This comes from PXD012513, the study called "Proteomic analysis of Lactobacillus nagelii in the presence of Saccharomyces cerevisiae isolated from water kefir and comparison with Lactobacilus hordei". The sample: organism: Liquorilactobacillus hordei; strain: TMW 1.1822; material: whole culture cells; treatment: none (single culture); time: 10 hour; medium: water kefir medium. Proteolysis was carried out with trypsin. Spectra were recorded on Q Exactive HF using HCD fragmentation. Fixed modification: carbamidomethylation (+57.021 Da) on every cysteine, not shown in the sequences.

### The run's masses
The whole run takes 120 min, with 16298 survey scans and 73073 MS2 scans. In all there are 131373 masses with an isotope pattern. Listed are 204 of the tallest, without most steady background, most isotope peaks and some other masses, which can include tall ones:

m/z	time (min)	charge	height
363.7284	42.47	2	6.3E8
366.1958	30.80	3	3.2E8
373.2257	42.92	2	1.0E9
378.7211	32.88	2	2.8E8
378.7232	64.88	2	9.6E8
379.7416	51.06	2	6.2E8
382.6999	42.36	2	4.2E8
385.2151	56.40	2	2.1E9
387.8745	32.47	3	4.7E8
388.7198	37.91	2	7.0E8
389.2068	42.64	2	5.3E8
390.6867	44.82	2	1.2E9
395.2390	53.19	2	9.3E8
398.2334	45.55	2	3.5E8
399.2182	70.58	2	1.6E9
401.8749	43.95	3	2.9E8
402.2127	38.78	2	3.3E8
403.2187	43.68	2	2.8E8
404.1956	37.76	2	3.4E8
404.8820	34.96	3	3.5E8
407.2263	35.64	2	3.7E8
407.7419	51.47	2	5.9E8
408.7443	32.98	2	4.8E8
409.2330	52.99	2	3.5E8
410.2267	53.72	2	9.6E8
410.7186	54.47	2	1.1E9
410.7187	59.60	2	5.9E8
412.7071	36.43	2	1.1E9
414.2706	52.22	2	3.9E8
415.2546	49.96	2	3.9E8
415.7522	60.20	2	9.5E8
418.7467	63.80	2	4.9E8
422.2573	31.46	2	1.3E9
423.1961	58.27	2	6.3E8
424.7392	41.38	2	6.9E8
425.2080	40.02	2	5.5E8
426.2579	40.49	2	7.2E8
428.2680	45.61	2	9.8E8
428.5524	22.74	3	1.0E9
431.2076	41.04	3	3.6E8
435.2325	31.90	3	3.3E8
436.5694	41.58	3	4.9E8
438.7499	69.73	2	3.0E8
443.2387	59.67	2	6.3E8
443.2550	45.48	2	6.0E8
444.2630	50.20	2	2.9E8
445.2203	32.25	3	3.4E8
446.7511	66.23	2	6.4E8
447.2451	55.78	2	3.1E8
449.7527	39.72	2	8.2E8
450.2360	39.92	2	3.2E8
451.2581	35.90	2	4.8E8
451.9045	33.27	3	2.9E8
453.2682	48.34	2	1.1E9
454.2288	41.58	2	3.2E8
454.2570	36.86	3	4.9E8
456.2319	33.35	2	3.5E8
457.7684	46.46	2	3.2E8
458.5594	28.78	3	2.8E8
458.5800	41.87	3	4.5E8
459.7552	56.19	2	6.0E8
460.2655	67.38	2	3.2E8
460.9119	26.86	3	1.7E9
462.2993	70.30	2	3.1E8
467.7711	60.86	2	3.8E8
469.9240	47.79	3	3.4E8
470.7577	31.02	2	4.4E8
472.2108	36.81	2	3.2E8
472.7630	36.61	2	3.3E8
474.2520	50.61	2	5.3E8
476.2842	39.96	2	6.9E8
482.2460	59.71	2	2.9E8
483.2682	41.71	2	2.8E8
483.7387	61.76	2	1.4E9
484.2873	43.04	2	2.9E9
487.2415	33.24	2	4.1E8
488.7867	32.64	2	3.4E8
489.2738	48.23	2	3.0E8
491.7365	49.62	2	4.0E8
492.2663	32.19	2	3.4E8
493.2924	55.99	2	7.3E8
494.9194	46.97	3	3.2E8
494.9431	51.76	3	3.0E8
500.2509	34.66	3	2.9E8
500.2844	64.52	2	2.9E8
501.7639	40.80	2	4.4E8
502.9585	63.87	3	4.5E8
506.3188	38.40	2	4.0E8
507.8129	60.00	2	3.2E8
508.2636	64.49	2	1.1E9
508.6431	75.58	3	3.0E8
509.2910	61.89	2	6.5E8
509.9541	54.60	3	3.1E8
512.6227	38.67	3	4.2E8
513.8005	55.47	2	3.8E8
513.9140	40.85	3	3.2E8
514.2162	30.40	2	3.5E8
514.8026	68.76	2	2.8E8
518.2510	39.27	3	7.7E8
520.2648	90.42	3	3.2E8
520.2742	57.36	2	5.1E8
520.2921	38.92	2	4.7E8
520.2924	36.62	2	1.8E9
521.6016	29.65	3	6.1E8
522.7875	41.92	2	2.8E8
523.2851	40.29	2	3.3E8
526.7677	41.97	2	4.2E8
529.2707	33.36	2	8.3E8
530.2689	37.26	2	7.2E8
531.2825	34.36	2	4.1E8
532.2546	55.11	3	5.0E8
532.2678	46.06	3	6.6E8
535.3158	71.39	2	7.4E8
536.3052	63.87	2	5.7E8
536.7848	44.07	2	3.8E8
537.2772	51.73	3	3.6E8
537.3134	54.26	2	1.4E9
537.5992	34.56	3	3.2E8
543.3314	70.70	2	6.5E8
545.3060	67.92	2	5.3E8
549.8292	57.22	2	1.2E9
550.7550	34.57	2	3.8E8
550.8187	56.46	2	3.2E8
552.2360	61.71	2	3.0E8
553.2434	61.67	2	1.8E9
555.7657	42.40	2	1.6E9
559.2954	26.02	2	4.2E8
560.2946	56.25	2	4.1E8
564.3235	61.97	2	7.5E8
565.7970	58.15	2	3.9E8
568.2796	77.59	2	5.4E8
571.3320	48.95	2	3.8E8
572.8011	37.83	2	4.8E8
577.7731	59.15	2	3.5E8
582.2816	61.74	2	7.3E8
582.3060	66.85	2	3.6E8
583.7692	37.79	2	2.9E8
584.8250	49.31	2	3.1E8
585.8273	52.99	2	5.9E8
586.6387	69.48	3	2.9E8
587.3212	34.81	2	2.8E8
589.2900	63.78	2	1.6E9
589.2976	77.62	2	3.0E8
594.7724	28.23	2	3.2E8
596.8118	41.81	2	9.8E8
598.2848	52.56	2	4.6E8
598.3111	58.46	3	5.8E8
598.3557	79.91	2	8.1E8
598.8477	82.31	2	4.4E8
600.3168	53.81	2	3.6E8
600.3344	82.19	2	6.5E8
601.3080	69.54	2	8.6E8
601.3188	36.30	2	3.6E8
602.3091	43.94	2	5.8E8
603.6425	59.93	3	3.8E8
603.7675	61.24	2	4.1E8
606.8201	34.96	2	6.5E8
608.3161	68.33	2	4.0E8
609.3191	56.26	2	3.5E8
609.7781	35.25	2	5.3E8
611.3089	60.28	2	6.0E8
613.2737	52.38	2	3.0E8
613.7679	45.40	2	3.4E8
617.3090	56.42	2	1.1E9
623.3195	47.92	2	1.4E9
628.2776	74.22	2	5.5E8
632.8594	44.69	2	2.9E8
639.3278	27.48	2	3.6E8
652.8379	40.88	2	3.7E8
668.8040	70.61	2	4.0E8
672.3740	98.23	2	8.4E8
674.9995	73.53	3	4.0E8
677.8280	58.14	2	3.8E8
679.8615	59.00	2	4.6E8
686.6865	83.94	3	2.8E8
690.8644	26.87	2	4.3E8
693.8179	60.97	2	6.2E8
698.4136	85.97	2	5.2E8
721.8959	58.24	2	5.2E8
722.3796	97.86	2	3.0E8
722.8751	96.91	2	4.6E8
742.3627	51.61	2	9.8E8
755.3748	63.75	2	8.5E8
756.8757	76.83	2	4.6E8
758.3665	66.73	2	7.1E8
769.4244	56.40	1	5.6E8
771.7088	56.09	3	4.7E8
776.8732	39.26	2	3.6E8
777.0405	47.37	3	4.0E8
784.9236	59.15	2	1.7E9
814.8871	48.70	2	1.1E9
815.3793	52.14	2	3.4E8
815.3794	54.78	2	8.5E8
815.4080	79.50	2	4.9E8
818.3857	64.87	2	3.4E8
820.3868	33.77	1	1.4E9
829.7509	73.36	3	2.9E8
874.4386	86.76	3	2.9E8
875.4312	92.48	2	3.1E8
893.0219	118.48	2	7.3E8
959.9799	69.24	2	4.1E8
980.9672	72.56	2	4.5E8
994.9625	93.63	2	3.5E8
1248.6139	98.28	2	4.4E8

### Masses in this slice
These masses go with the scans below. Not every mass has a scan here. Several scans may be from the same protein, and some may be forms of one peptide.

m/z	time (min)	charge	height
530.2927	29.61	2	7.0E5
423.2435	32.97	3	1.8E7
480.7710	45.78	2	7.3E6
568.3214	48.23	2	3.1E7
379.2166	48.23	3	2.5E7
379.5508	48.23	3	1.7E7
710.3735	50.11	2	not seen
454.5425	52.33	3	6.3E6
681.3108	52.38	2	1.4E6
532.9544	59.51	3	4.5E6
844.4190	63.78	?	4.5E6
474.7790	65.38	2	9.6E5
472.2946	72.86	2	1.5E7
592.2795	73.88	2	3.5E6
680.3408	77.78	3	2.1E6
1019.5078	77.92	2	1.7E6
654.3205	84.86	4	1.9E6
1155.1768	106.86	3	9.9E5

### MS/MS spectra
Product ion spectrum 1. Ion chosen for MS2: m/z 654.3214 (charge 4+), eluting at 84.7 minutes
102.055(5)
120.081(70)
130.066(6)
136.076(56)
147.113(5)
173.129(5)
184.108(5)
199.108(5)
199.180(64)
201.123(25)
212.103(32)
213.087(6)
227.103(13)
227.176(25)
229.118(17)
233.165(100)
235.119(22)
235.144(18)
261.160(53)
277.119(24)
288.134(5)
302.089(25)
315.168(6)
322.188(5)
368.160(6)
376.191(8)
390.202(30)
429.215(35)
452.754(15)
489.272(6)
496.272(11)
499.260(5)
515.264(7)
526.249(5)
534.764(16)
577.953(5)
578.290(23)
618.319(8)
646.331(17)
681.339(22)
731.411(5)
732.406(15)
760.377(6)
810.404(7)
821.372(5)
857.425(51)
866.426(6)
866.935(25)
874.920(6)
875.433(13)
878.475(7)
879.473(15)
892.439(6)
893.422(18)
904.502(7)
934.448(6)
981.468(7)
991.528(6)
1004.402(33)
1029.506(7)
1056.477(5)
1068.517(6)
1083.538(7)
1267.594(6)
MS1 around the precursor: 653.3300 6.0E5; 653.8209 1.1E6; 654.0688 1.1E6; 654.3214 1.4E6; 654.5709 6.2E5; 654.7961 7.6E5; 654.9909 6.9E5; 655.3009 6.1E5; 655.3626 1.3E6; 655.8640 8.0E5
Annotated peaks:
y1+	147.113
y4+	499.260
y5+	646.331
y6+	760.377
y7+	857.425
y7++	429.215
y9+	1068.517
y9++	534.764
y15++	874.920
b2+	261.160
b3+	390.202
b4+	489.272
y9-NH3++	526.249
y15-NH3++	866.426
a2+	233.165
internal-PN-CO	184.108
internal-EP-CO	199.108
internal-EV-CO	201.123
internal-PN	212.103
internal-PD	213.087
internal-EP	227.103
internal-EV	229.118
internal-PH	235.119
internal-FE	277.119
internal-PHFVAE	681.339
Imm-E	102.055
Imm-F	120.081
Imm-Y	136.076
y15-NH3++ isotope	866.935
Putative peptide: LFEVYPDPHFVAEPNPNFSHQK with an M+2 precursor - fairly high
Source protein: D-alanyl-D-alanine dipeptidase (BSQ49_03245, A0A3Q8CSH4, Liquorilactobacillus hordei)

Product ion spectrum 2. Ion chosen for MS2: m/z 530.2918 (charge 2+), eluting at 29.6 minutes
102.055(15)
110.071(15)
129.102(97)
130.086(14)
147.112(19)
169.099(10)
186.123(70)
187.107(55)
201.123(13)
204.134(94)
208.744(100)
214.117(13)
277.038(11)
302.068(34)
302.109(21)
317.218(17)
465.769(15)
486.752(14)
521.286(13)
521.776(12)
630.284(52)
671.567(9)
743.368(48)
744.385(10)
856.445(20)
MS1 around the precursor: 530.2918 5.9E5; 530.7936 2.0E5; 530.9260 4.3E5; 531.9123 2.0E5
Annotated peaks:
y1+	147.112
y2+	204.134
y3+	317.218
y8++	465.769
b5+	630.284
b6+	743.368
b7+	856.445
y1-H2O+	129.102
y1-NH3+	130.086
y2-H2O+	186.123
y2-NH3+	187.107
a1+	102.055
parent-H2O++	521.286
parent-NH3++	521.776
Putative peptide: ETRQDIIGK - medium; ETRQDLIGK - very low
Leucine and isoleucine cannot be told apart here.
Source protein: Phosphate transport system permease protein (BSQ49_08575, A0A3S6QSD9, Liquorilactobacillus hordei)

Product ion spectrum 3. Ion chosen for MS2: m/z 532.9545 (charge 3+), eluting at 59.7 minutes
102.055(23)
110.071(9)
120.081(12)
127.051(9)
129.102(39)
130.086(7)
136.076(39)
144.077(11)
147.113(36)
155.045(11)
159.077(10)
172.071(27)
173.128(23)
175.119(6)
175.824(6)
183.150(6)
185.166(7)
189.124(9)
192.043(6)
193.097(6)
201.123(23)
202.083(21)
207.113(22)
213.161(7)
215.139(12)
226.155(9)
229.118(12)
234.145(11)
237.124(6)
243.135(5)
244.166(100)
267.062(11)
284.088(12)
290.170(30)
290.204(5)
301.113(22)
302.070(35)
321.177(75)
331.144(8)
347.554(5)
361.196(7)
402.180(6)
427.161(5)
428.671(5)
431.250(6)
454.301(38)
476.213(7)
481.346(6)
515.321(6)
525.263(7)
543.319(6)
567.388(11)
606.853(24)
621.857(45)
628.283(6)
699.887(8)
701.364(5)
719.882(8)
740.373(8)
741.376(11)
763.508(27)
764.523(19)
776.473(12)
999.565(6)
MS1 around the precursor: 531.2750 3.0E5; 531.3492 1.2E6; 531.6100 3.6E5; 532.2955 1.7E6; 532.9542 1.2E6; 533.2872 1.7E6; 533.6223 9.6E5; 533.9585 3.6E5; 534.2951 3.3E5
Annotated peaks: no ion series assigned
Putative peptide: unassigned

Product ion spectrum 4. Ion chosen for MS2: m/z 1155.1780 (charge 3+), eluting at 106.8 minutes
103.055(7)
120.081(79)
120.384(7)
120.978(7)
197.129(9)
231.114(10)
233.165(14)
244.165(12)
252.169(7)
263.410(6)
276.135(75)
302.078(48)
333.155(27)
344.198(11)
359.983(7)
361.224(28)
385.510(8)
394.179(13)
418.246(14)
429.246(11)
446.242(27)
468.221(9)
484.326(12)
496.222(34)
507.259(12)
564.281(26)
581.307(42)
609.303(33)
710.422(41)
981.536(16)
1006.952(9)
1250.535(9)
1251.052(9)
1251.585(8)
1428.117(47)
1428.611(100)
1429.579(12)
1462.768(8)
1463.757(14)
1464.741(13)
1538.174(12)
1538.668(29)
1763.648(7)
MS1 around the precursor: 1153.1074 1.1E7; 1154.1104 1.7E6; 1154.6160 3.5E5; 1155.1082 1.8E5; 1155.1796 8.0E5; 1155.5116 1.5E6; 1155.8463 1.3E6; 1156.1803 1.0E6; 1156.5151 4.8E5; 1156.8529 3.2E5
Annotated peaks:
y2+	244.165
y4+	429.246
y7+	710.422
y17++	1006.952
y20++	1250.535
y23++	1428.117
y25++	1538.174
b3+	276.135
b5+	446.242
b6+	609.303
a5+	418.246
a6+	581.307
Imm-F	120.081
y23++ isotope	1428.611
y25++ isotope	1538.668
Putative peptide: AGFIGYPEEWWDYRDSEMDDYQPLAANPK - fairly high
Source protein: D-alanyl-D-alanine dipeptidase (BSQ49_03245, A0A3Q8CSH4, Liquorilactobacillus hordei)

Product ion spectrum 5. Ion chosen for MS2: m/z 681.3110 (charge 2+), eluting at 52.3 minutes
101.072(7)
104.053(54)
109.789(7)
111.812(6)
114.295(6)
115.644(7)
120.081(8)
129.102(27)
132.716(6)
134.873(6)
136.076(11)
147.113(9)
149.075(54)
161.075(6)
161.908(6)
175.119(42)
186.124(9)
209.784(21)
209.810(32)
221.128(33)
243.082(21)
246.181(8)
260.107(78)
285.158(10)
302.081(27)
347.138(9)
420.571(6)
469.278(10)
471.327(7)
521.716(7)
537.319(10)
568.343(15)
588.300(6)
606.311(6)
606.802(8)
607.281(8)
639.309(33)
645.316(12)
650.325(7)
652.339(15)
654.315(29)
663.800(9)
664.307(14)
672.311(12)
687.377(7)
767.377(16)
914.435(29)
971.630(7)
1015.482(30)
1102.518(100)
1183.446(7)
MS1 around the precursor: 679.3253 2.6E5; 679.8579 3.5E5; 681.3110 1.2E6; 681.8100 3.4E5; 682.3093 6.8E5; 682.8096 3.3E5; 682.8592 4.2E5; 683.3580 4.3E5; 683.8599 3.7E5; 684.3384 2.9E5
Annotated peaks:
y1+	175.119
y4+	537.319
y5+	652.339
y6+	767.377
y7+	914.435
y8+	1015.482
y9+	1102.518
b2+	260.107
b3+	347.138
y10-NH3++	607.281
b2-NH3+	243.082
parent-H2O++	672.311
Imm-Q	101.072
Imm-M	104.053
Imm-F	120.081
Putative peptide: MQSTFDDFSKR - high
Source protein: D-alanyl-D-alanine dipeptidase (BSQ49_03245, A0A3Q8CSH4, Liquorilactobacillus hordei)

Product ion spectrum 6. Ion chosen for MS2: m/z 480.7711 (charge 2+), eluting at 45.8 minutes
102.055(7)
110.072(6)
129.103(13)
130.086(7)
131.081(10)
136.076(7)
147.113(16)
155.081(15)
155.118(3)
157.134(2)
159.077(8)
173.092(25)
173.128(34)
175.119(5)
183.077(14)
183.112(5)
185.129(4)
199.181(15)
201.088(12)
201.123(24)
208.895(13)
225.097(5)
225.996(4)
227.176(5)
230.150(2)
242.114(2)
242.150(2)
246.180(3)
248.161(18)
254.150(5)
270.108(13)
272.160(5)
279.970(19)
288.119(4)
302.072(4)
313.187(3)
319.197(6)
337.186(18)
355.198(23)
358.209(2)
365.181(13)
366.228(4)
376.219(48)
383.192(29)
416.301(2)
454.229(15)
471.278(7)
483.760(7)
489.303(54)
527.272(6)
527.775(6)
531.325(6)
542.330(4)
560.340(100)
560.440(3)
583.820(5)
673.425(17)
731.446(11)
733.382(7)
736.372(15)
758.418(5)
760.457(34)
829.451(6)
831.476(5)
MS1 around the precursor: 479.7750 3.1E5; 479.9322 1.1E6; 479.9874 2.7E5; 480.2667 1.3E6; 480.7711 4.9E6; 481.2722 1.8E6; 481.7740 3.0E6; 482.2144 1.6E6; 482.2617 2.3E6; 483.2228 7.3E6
Annotated peaks:
y1+	147.113
y2+	248.161
y3+	319.197
y4+	376.219
y5+	489.303
y6+	560.340
y7+	673.425
y8+	760.457
b2+	201.088
b3+	288.119
y1-H2O+	129.103
y1-NH3+	130.086
y2-H2O+	230.150
y4-H2O+	358.209
y6-H2O+	542.330
y6-NH3++	272.160
b2-H2O+	183.077
b3-H2O+	270.108
b4-H2O+	383.192
b5-H2O+	454.229
a1+	102.055
a2+	173.092
internal-AS-CO	131.081
internal-LA-CO	157.134
internal-AS	159.077
internal-SL-CO	173.128
internal-SL-H2O	183.112
internal-LA	185.129
internal-SL	201.123
internal-ALG	242.150
internal-ALGA	313.187
Putative peptide: EASLALGATK - high
Source protein: Phosphate transport system permease protein (BSQ49_08575, A0A3S6QSD9, Liquorilactobacillus hordei)

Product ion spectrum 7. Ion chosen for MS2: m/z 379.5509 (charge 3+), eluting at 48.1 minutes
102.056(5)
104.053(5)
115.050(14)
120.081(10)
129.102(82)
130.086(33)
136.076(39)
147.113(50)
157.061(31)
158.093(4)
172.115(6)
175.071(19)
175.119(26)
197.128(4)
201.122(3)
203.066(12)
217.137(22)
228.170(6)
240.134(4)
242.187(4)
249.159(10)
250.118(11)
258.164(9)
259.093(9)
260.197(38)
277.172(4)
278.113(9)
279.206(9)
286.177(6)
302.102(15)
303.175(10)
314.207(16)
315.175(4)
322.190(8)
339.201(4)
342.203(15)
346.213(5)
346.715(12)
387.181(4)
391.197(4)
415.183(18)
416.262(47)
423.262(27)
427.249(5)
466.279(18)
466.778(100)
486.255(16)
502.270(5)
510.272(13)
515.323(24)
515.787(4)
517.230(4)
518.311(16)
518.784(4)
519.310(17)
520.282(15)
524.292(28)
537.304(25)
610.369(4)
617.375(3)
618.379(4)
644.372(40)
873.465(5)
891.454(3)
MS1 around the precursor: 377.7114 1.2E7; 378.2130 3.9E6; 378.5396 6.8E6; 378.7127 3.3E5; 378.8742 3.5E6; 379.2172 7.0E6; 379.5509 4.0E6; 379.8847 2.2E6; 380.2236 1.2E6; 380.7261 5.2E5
Annotated peaks:
y1+	147.113
y2+	260.197
y3+	423.262
y4+	537.304
y8++	518.784
b2+	228.170
b4+	486.255
y1-H2O+	129.102
y1-NH3+	130.086
y2-H2O+	242.187
y4-NH3+	520.282
y7-NH3+	891.454
y8-NH3++	510.272
b3-H2O+	339.201
internal-LNY	391.197
Imm-E	102.056
Imm-Y	136.076
Putative peptide: VKEELNYLK with an M+1 precursor - high
Source protein: Elongation factor P (efp, A0A3S6QPM6, Liquorilactobacillus hordei)

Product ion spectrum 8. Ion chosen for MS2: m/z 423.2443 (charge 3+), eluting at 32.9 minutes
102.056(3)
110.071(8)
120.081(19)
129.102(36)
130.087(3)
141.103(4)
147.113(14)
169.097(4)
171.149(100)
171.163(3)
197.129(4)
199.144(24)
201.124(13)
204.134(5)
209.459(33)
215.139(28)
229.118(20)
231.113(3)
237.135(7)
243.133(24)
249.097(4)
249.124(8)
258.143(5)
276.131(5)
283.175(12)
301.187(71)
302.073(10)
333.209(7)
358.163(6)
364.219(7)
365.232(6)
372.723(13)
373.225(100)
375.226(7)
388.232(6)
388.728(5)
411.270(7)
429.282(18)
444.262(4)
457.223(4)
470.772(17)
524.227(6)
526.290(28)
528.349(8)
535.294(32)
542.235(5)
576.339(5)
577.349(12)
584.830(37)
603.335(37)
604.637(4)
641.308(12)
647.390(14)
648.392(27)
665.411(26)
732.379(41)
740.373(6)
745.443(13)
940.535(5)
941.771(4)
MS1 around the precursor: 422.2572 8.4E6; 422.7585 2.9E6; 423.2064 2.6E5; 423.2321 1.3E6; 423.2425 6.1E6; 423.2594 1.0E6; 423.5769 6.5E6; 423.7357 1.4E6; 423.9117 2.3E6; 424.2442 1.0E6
Annotated peaks:
y1+	147.113
y2+	204.134
y3+	301.187
y4+	429.282
y5+	528.349
y6+	665.411
y6++	333.209
y8+	940.535
y8++	470.772
y9++	535.294
y10++	584.830
b2+	199.144
b6+	740.373
y1-H2O+	129.102
y1-NH3+	130.087
y3-H2O+	283.175
y4-H2O+	411.270
y7-NH3++	388.728
y9-H2O++	526.290
a2+	171.149
internal-VE-CO	201.124
internal-VE	229.118
internal-HV	237.135
internal-HVK	365.232
internal-EFQH	542.235
Imm-E	102.056
Imm-H	110.071
Imm-F	120.081
Putative peptide: VVEFQHVKPGK - high
Source protein: Elongation factor P (efp, A0A3S6QPM6, Liquorilactobacillus hordei)

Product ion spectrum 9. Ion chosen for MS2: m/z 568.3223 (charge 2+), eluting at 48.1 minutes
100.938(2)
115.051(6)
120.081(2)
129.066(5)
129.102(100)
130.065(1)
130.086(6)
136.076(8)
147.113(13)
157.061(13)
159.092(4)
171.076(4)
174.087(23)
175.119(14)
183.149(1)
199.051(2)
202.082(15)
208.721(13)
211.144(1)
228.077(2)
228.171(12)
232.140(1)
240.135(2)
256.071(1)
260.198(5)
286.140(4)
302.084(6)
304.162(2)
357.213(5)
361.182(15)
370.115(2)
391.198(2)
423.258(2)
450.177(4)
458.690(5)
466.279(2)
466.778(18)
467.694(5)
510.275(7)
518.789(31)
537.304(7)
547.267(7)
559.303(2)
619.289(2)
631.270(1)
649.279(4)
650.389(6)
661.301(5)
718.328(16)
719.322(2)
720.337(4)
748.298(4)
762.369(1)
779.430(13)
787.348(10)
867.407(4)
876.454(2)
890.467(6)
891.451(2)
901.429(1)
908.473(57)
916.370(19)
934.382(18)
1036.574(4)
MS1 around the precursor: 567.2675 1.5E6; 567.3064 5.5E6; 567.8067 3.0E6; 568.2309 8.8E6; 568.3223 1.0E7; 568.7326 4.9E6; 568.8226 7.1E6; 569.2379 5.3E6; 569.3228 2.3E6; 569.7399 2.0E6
Annotated peaks:
y1+	147.113
y2+	260.198
y3+	423.258
y4+	537.304
y5+	650.389
y6+	779.430
y7+	908.473
y8+	1036.574
y8++	518.789
b2+	228.171
b3+	357.213
b7+	876.454
y1-H2O+	129.102
y1-NH3+	130.086
y7-H2O+	890.467
y7-NH3+	891.451
y8-NH3++	510.275
b2-NH3+	211.144
internal-LNY	391.198
Imm-Y	136.076
Putative peptide: VKEELNYLK - high
Source protein: Elongation factor P (efp, A0A3S6QPM6, Liquorilactobacillus hordei)

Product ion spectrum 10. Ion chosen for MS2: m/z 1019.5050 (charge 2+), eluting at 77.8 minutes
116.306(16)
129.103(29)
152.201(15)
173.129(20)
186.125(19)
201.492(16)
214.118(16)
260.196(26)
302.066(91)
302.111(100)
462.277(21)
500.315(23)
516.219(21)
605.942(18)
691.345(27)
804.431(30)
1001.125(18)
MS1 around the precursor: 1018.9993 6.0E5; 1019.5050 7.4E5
Annotated peaks:
y2+	260.196
y4+	462.277
y6+	691.345
y7+	804.431
b2+	214.118
y1-H2O+	129.103
a2+	186.125
Putative peptide: NVDEEKNYQILNDAMIK with an M+1 precursor - fairly high
Source protein: D-alanyl-D-alanine dipeptidase (BSQ49_03245, A0A3Q8CSH4, Liquorilactobacillus hordei)

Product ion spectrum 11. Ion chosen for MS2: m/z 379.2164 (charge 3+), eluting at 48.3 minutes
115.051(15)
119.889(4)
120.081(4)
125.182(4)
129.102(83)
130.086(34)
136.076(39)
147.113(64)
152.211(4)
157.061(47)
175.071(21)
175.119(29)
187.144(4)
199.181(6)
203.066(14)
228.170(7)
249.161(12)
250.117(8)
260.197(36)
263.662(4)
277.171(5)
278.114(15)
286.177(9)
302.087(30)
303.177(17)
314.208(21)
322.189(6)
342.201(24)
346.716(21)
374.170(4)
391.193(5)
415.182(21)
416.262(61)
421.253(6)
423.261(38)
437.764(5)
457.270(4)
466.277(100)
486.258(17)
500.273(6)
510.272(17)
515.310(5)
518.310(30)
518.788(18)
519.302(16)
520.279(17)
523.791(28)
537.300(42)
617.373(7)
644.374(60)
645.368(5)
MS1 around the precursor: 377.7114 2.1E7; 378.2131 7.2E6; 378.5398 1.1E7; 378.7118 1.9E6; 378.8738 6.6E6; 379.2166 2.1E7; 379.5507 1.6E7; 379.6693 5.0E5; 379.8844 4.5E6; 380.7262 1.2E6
The same neutral mass as scan 9, in a different charge state and at about the same time. Shared peaks include scan 9's b2+, y1+, y2+, y3+, y4+ and y8++.
Annotated peaks:
y1+	147.113
y2+	260.197
y3+	423.261
y4+	537.300
y8++	518.788
b2+	228.170
b4+	486.258
y1-H2O+	129.102
y1-NH3+	130.086
y4-NH3+	520.279
y8-NH3++	510.272
internal-KEEL	500.273
Imm-Y	136.076
Putative peptide: VKEELNYLK - high
Source protein: Elongation factor P (efp, A0A3S6QPM6, Liquorilactobacillus hordei)

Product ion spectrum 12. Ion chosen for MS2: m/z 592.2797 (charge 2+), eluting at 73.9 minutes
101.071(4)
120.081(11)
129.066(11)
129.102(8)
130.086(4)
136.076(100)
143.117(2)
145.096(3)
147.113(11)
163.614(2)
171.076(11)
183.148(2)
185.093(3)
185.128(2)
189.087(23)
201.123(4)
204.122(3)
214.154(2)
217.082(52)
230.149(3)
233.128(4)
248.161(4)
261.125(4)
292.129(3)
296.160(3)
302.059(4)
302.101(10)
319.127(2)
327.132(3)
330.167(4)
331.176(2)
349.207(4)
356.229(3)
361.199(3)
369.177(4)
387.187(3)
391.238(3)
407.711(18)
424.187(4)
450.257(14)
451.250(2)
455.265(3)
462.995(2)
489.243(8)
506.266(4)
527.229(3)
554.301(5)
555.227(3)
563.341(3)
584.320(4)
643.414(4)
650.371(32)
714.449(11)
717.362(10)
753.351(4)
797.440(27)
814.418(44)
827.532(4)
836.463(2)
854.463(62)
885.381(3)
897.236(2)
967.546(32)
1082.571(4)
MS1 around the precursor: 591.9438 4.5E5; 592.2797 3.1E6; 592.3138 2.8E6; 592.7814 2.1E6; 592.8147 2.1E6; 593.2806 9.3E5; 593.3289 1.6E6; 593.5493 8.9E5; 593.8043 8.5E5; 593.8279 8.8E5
Annotated peaks: no ion series assigned
Putative peptide: no reliable match

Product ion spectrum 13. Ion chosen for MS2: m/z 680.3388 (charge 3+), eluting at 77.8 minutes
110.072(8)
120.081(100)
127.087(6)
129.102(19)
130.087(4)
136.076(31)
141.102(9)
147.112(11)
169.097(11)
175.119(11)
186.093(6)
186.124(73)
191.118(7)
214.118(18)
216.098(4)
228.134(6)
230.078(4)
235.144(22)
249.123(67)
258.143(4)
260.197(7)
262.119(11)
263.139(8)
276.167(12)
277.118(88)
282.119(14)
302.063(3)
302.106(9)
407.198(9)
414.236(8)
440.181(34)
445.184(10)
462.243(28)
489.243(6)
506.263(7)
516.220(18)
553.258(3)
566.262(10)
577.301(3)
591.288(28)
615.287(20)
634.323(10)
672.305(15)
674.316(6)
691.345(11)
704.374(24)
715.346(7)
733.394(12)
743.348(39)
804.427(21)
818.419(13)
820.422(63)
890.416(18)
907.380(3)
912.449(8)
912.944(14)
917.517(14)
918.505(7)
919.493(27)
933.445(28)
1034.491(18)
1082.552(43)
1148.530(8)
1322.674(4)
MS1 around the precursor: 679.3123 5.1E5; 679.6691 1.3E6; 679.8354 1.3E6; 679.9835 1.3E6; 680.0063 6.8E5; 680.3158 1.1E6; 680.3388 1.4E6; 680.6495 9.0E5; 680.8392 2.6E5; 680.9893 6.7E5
Annotated peaks:
y1+	147.112
y2+	260.197
y5+	577.301
y6+	691.345
y7+	804.427
y8+	917.517
y11+	1322.674
y15++	912.449
b2+	214.118
y1-H2O+	129.102
y1-NH3+	130.087
y6-NH3+	674.316
b4-H2O+	440.181
a2+	186.124
Imm-Y	136.076
y15++ isotope	912.944
Putative peptide: NVDEEKNYQILNDAMIK with an M+2 precursor - high
Source protein: D-alanyl-D-alanine dipeptidase (BSQ49_03245, A0A3Q8CSH4, Liquorilactobacillus hordei)

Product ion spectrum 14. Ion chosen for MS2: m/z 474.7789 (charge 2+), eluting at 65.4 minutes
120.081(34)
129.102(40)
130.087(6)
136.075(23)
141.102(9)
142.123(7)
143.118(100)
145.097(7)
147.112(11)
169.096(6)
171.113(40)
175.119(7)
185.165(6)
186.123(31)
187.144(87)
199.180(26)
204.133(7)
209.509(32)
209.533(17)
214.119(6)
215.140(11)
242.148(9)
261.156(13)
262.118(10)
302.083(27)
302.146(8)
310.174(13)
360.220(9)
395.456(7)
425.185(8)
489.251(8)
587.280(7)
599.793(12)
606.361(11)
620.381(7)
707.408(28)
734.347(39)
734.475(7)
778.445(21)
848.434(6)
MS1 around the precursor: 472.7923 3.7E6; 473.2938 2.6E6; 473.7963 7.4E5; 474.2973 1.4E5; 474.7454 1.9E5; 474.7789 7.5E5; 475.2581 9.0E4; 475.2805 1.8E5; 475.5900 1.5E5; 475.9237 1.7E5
Annotated peaks:
y1+	147.112
y2+	261.156
y3+	360.220
y5+	606.361
y6+	707.408
y7+	778.445
b2+	171.113
b3+	242.148
y1-H2O+	129.102
y1-NH3+	130.087
a2+	143.118
Imm-F	120.081
Putative peptide: GLATFVVNK - high
Source protein: Phosphate transport system permease protein (BSQ49_08575, A0A3S6QSD9, Liquorilactobacillus hordei)

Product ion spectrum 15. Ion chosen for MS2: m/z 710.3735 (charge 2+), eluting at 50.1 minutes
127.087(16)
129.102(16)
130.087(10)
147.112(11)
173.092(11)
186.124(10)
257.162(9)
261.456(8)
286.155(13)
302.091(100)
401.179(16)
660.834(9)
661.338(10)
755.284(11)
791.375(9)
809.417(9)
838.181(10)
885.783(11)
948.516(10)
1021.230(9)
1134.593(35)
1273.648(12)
Annotated peaks:
y1+	147.112
y8+	948.516
y10+	1134.593
y11++	660.834
b2+	286.155
b3+	401.179
b6+	791.375
b11+	1273.648
y1-H2O+	129.102
y1-NH3+	130.087
y2-H2O+	257.162
y11++ isotope	661.338
Putative peptide: VWDAYRPVSAQK - high
Source protein: D-alanyl-D-alanine dipeptidase (BSQ49_03245, A0A3Q8CSH4, Liquorilactobacillus hordei)

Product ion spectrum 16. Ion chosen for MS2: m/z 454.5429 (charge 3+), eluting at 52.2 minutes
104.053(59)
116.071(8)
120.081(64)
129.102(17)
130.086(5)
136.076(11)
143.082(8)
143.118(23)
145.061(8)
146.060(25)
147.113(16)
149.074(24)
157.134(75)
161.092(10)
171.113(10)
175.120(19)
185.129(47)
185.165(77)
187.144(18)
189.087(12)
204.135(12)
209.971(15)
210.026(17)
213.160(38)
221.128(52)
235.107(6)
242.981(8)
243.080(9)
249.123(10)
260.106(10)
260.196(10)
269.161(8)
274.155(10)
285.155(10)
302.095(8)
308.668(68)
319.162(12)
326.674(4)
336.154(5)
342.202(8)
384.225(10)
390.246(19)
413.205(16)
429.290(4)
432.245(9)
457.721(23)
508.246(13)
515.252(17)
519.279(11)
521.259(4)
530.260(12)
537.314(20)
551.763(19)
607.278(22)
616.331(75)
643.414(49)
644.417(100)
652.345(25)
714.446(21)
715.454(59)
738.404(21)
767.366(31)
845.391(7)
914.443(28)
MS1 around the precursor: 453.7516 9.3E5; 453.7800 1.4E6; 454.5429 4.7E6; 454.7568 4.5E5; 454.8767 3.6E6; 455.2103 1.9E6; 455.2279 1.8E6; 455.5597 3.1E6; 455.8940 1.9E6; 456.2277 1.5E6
The same neutral mass as scan 5, in a different charge state and at about the same time. Recurring here: that scan's b2+, y1+, y4+, y5+, y6+ and y7+.
Annotated peaks:
y1+	175.120
y3+	390.246
y4+	537.314
y4++	269.161
y5+	652.345
y5++	326.674
y6+	767.366
y7+	914.443
y7++	457.721
y8++	508.246
y9++	551.763
b2+	260.106
y10-NH3++	607.278
b2-NH3+	243.080
internal-STF	336.154
Imm-M	104.053
Imm-F	120.081
Putative peptide: MQSTFDDFSKR - high
Source protein: D-alanyl-D-alanine dipeptidase (BSQ49_03245, A0A3Q8CSH4, Liquorilactobacillus hordei)

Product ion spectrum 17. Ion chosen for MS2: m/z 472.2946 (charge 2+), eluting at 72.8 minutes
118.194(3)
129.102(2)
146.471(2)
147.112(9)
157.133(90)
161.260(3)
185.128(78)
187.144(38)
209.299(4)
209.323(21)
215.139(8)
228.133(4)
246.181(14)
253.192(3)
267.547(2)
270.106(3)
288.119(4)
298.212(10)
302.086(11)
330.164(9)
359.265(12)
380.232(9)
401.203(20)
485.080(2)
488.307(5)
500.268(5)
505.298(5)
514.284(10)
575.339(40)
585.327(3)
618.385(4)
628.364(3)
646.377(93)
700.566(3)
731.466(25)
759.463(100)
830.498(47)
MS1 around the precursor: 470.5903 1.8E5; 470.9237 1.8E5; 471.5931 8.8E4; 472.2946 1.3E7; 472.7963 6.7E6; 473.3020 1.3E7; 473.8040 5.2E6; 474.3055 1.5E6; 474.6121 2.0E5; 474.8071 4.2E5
Annotated peaks:
y1+	147.112
y2+	246.181
y3+	359.265
y4+	488.307
y5+	575.339
y6+	646.377
y7+	759.463
y7++	380.232
y8+	830.498
b2+	185.128
b3+	298.212
b6+	585.327
y1-H2O+	129.102
y6-H2O+	628.364
a2+	157.133
internal-ASE-H2O	270.106
internal-ASE	288.119
internal-SEL	330.164
internal-IASE	401.203
Putative peptide: LAIASELVK - high
Source protein: D-alanyl-D-alanine dipeptidase (BSQ49_03245, A0A3Q8CSH4, Liquorilactobacillus hordei)

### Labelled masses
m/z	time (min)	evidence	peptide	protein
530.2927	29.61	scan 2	ETRQDIIGK (I or L uncertain)	Phosphate transport system permease protein (A0A3S6QSD9)
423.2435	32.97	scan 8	VVEFQHVKPGK	efp
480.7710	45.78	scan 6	EASLALGATK	Phosphate transport system permease protein (A0A3S6QSD9)
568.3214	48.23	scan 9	VKEELNYLK	efp
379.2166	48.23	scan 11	VKEELNYLK	efp
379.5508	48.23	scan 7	VKEELNYLK with an M+1 precursor	efp
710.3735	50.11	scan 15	VWDAYRPVSAQK	D-alanyl-D-alanine dipeptidase (A0A3Q8CSH4)
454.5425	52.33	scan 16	MQSTFDDFSKR	D-alanyl-D-alanine dipeptidase (A0A3Q8CSH4)
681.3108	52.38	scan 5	MQSTFDDFSKR	D-alanyl-D-alanine dipeptidase (A0A3Q8CSH4)
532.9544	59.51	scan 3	no label	-
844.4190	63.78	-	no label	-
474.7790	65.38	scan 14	GLATFVVNK	Phosphate transport system permease protein (A0A3S6QSD9)
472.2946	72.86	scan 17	LAIASELVK	D-alanyl-D-alanine dipeptidase (A0A3Q8CSH4)
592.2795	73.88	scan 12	no label	-
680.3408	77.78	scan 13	NVDEEKNYQILNDAMIK with an M+2 precursor	D-alanyl-D-alanine dipeptidase (A0A3Q8CSH4)
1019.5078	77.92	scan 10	NVDEEKNYQILNDAMIK with an M+1 precursor	D-alanyl-D-alanine dipeptidase (A0A3Q8CSH4)
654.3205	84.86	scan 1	LFEVYPDPHFVAEPNPNFSHQK with an M+2 precursor	D-alanyl-D-alanine dipeptidase (A0A3Q8CSH4)
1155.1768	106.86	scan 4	AGFIGYPEEWWDYRDSEMDDYQPLAANPK	D-alanyl-D-alanine dipeptidase (A0A3Q8CSH4)

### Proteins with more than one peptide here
- Scans 1, 4, 5, 10, 13, 15, 16 and 17: 6 peptides of D-alanyl-D-alanine dipeptidase (BSQ49_03245, A0A3Q8CSH4, Liquorilactobacillus hordei). These scans cover residues 51-59, 67-78, 80-101, 119-129 and 137-182 of its 185 residues.
- Scans 2, 6 and 14: 3 peptides of Phosphate transport system permease protein (BSQ49_08575, A0A3S6QSD9, Liquorilactobacillus hordei). These scans cover residues 14-22, 47-55 and 193-202 of its 305 residues.
- Scans 7, 8, 9 and 11: 2 peptides of Elongation factor P (efp, A0A3S6QPM6, Liquorilactobacillus hordei). These scans cover residues 22-32 and 98-106 of its 185 residues.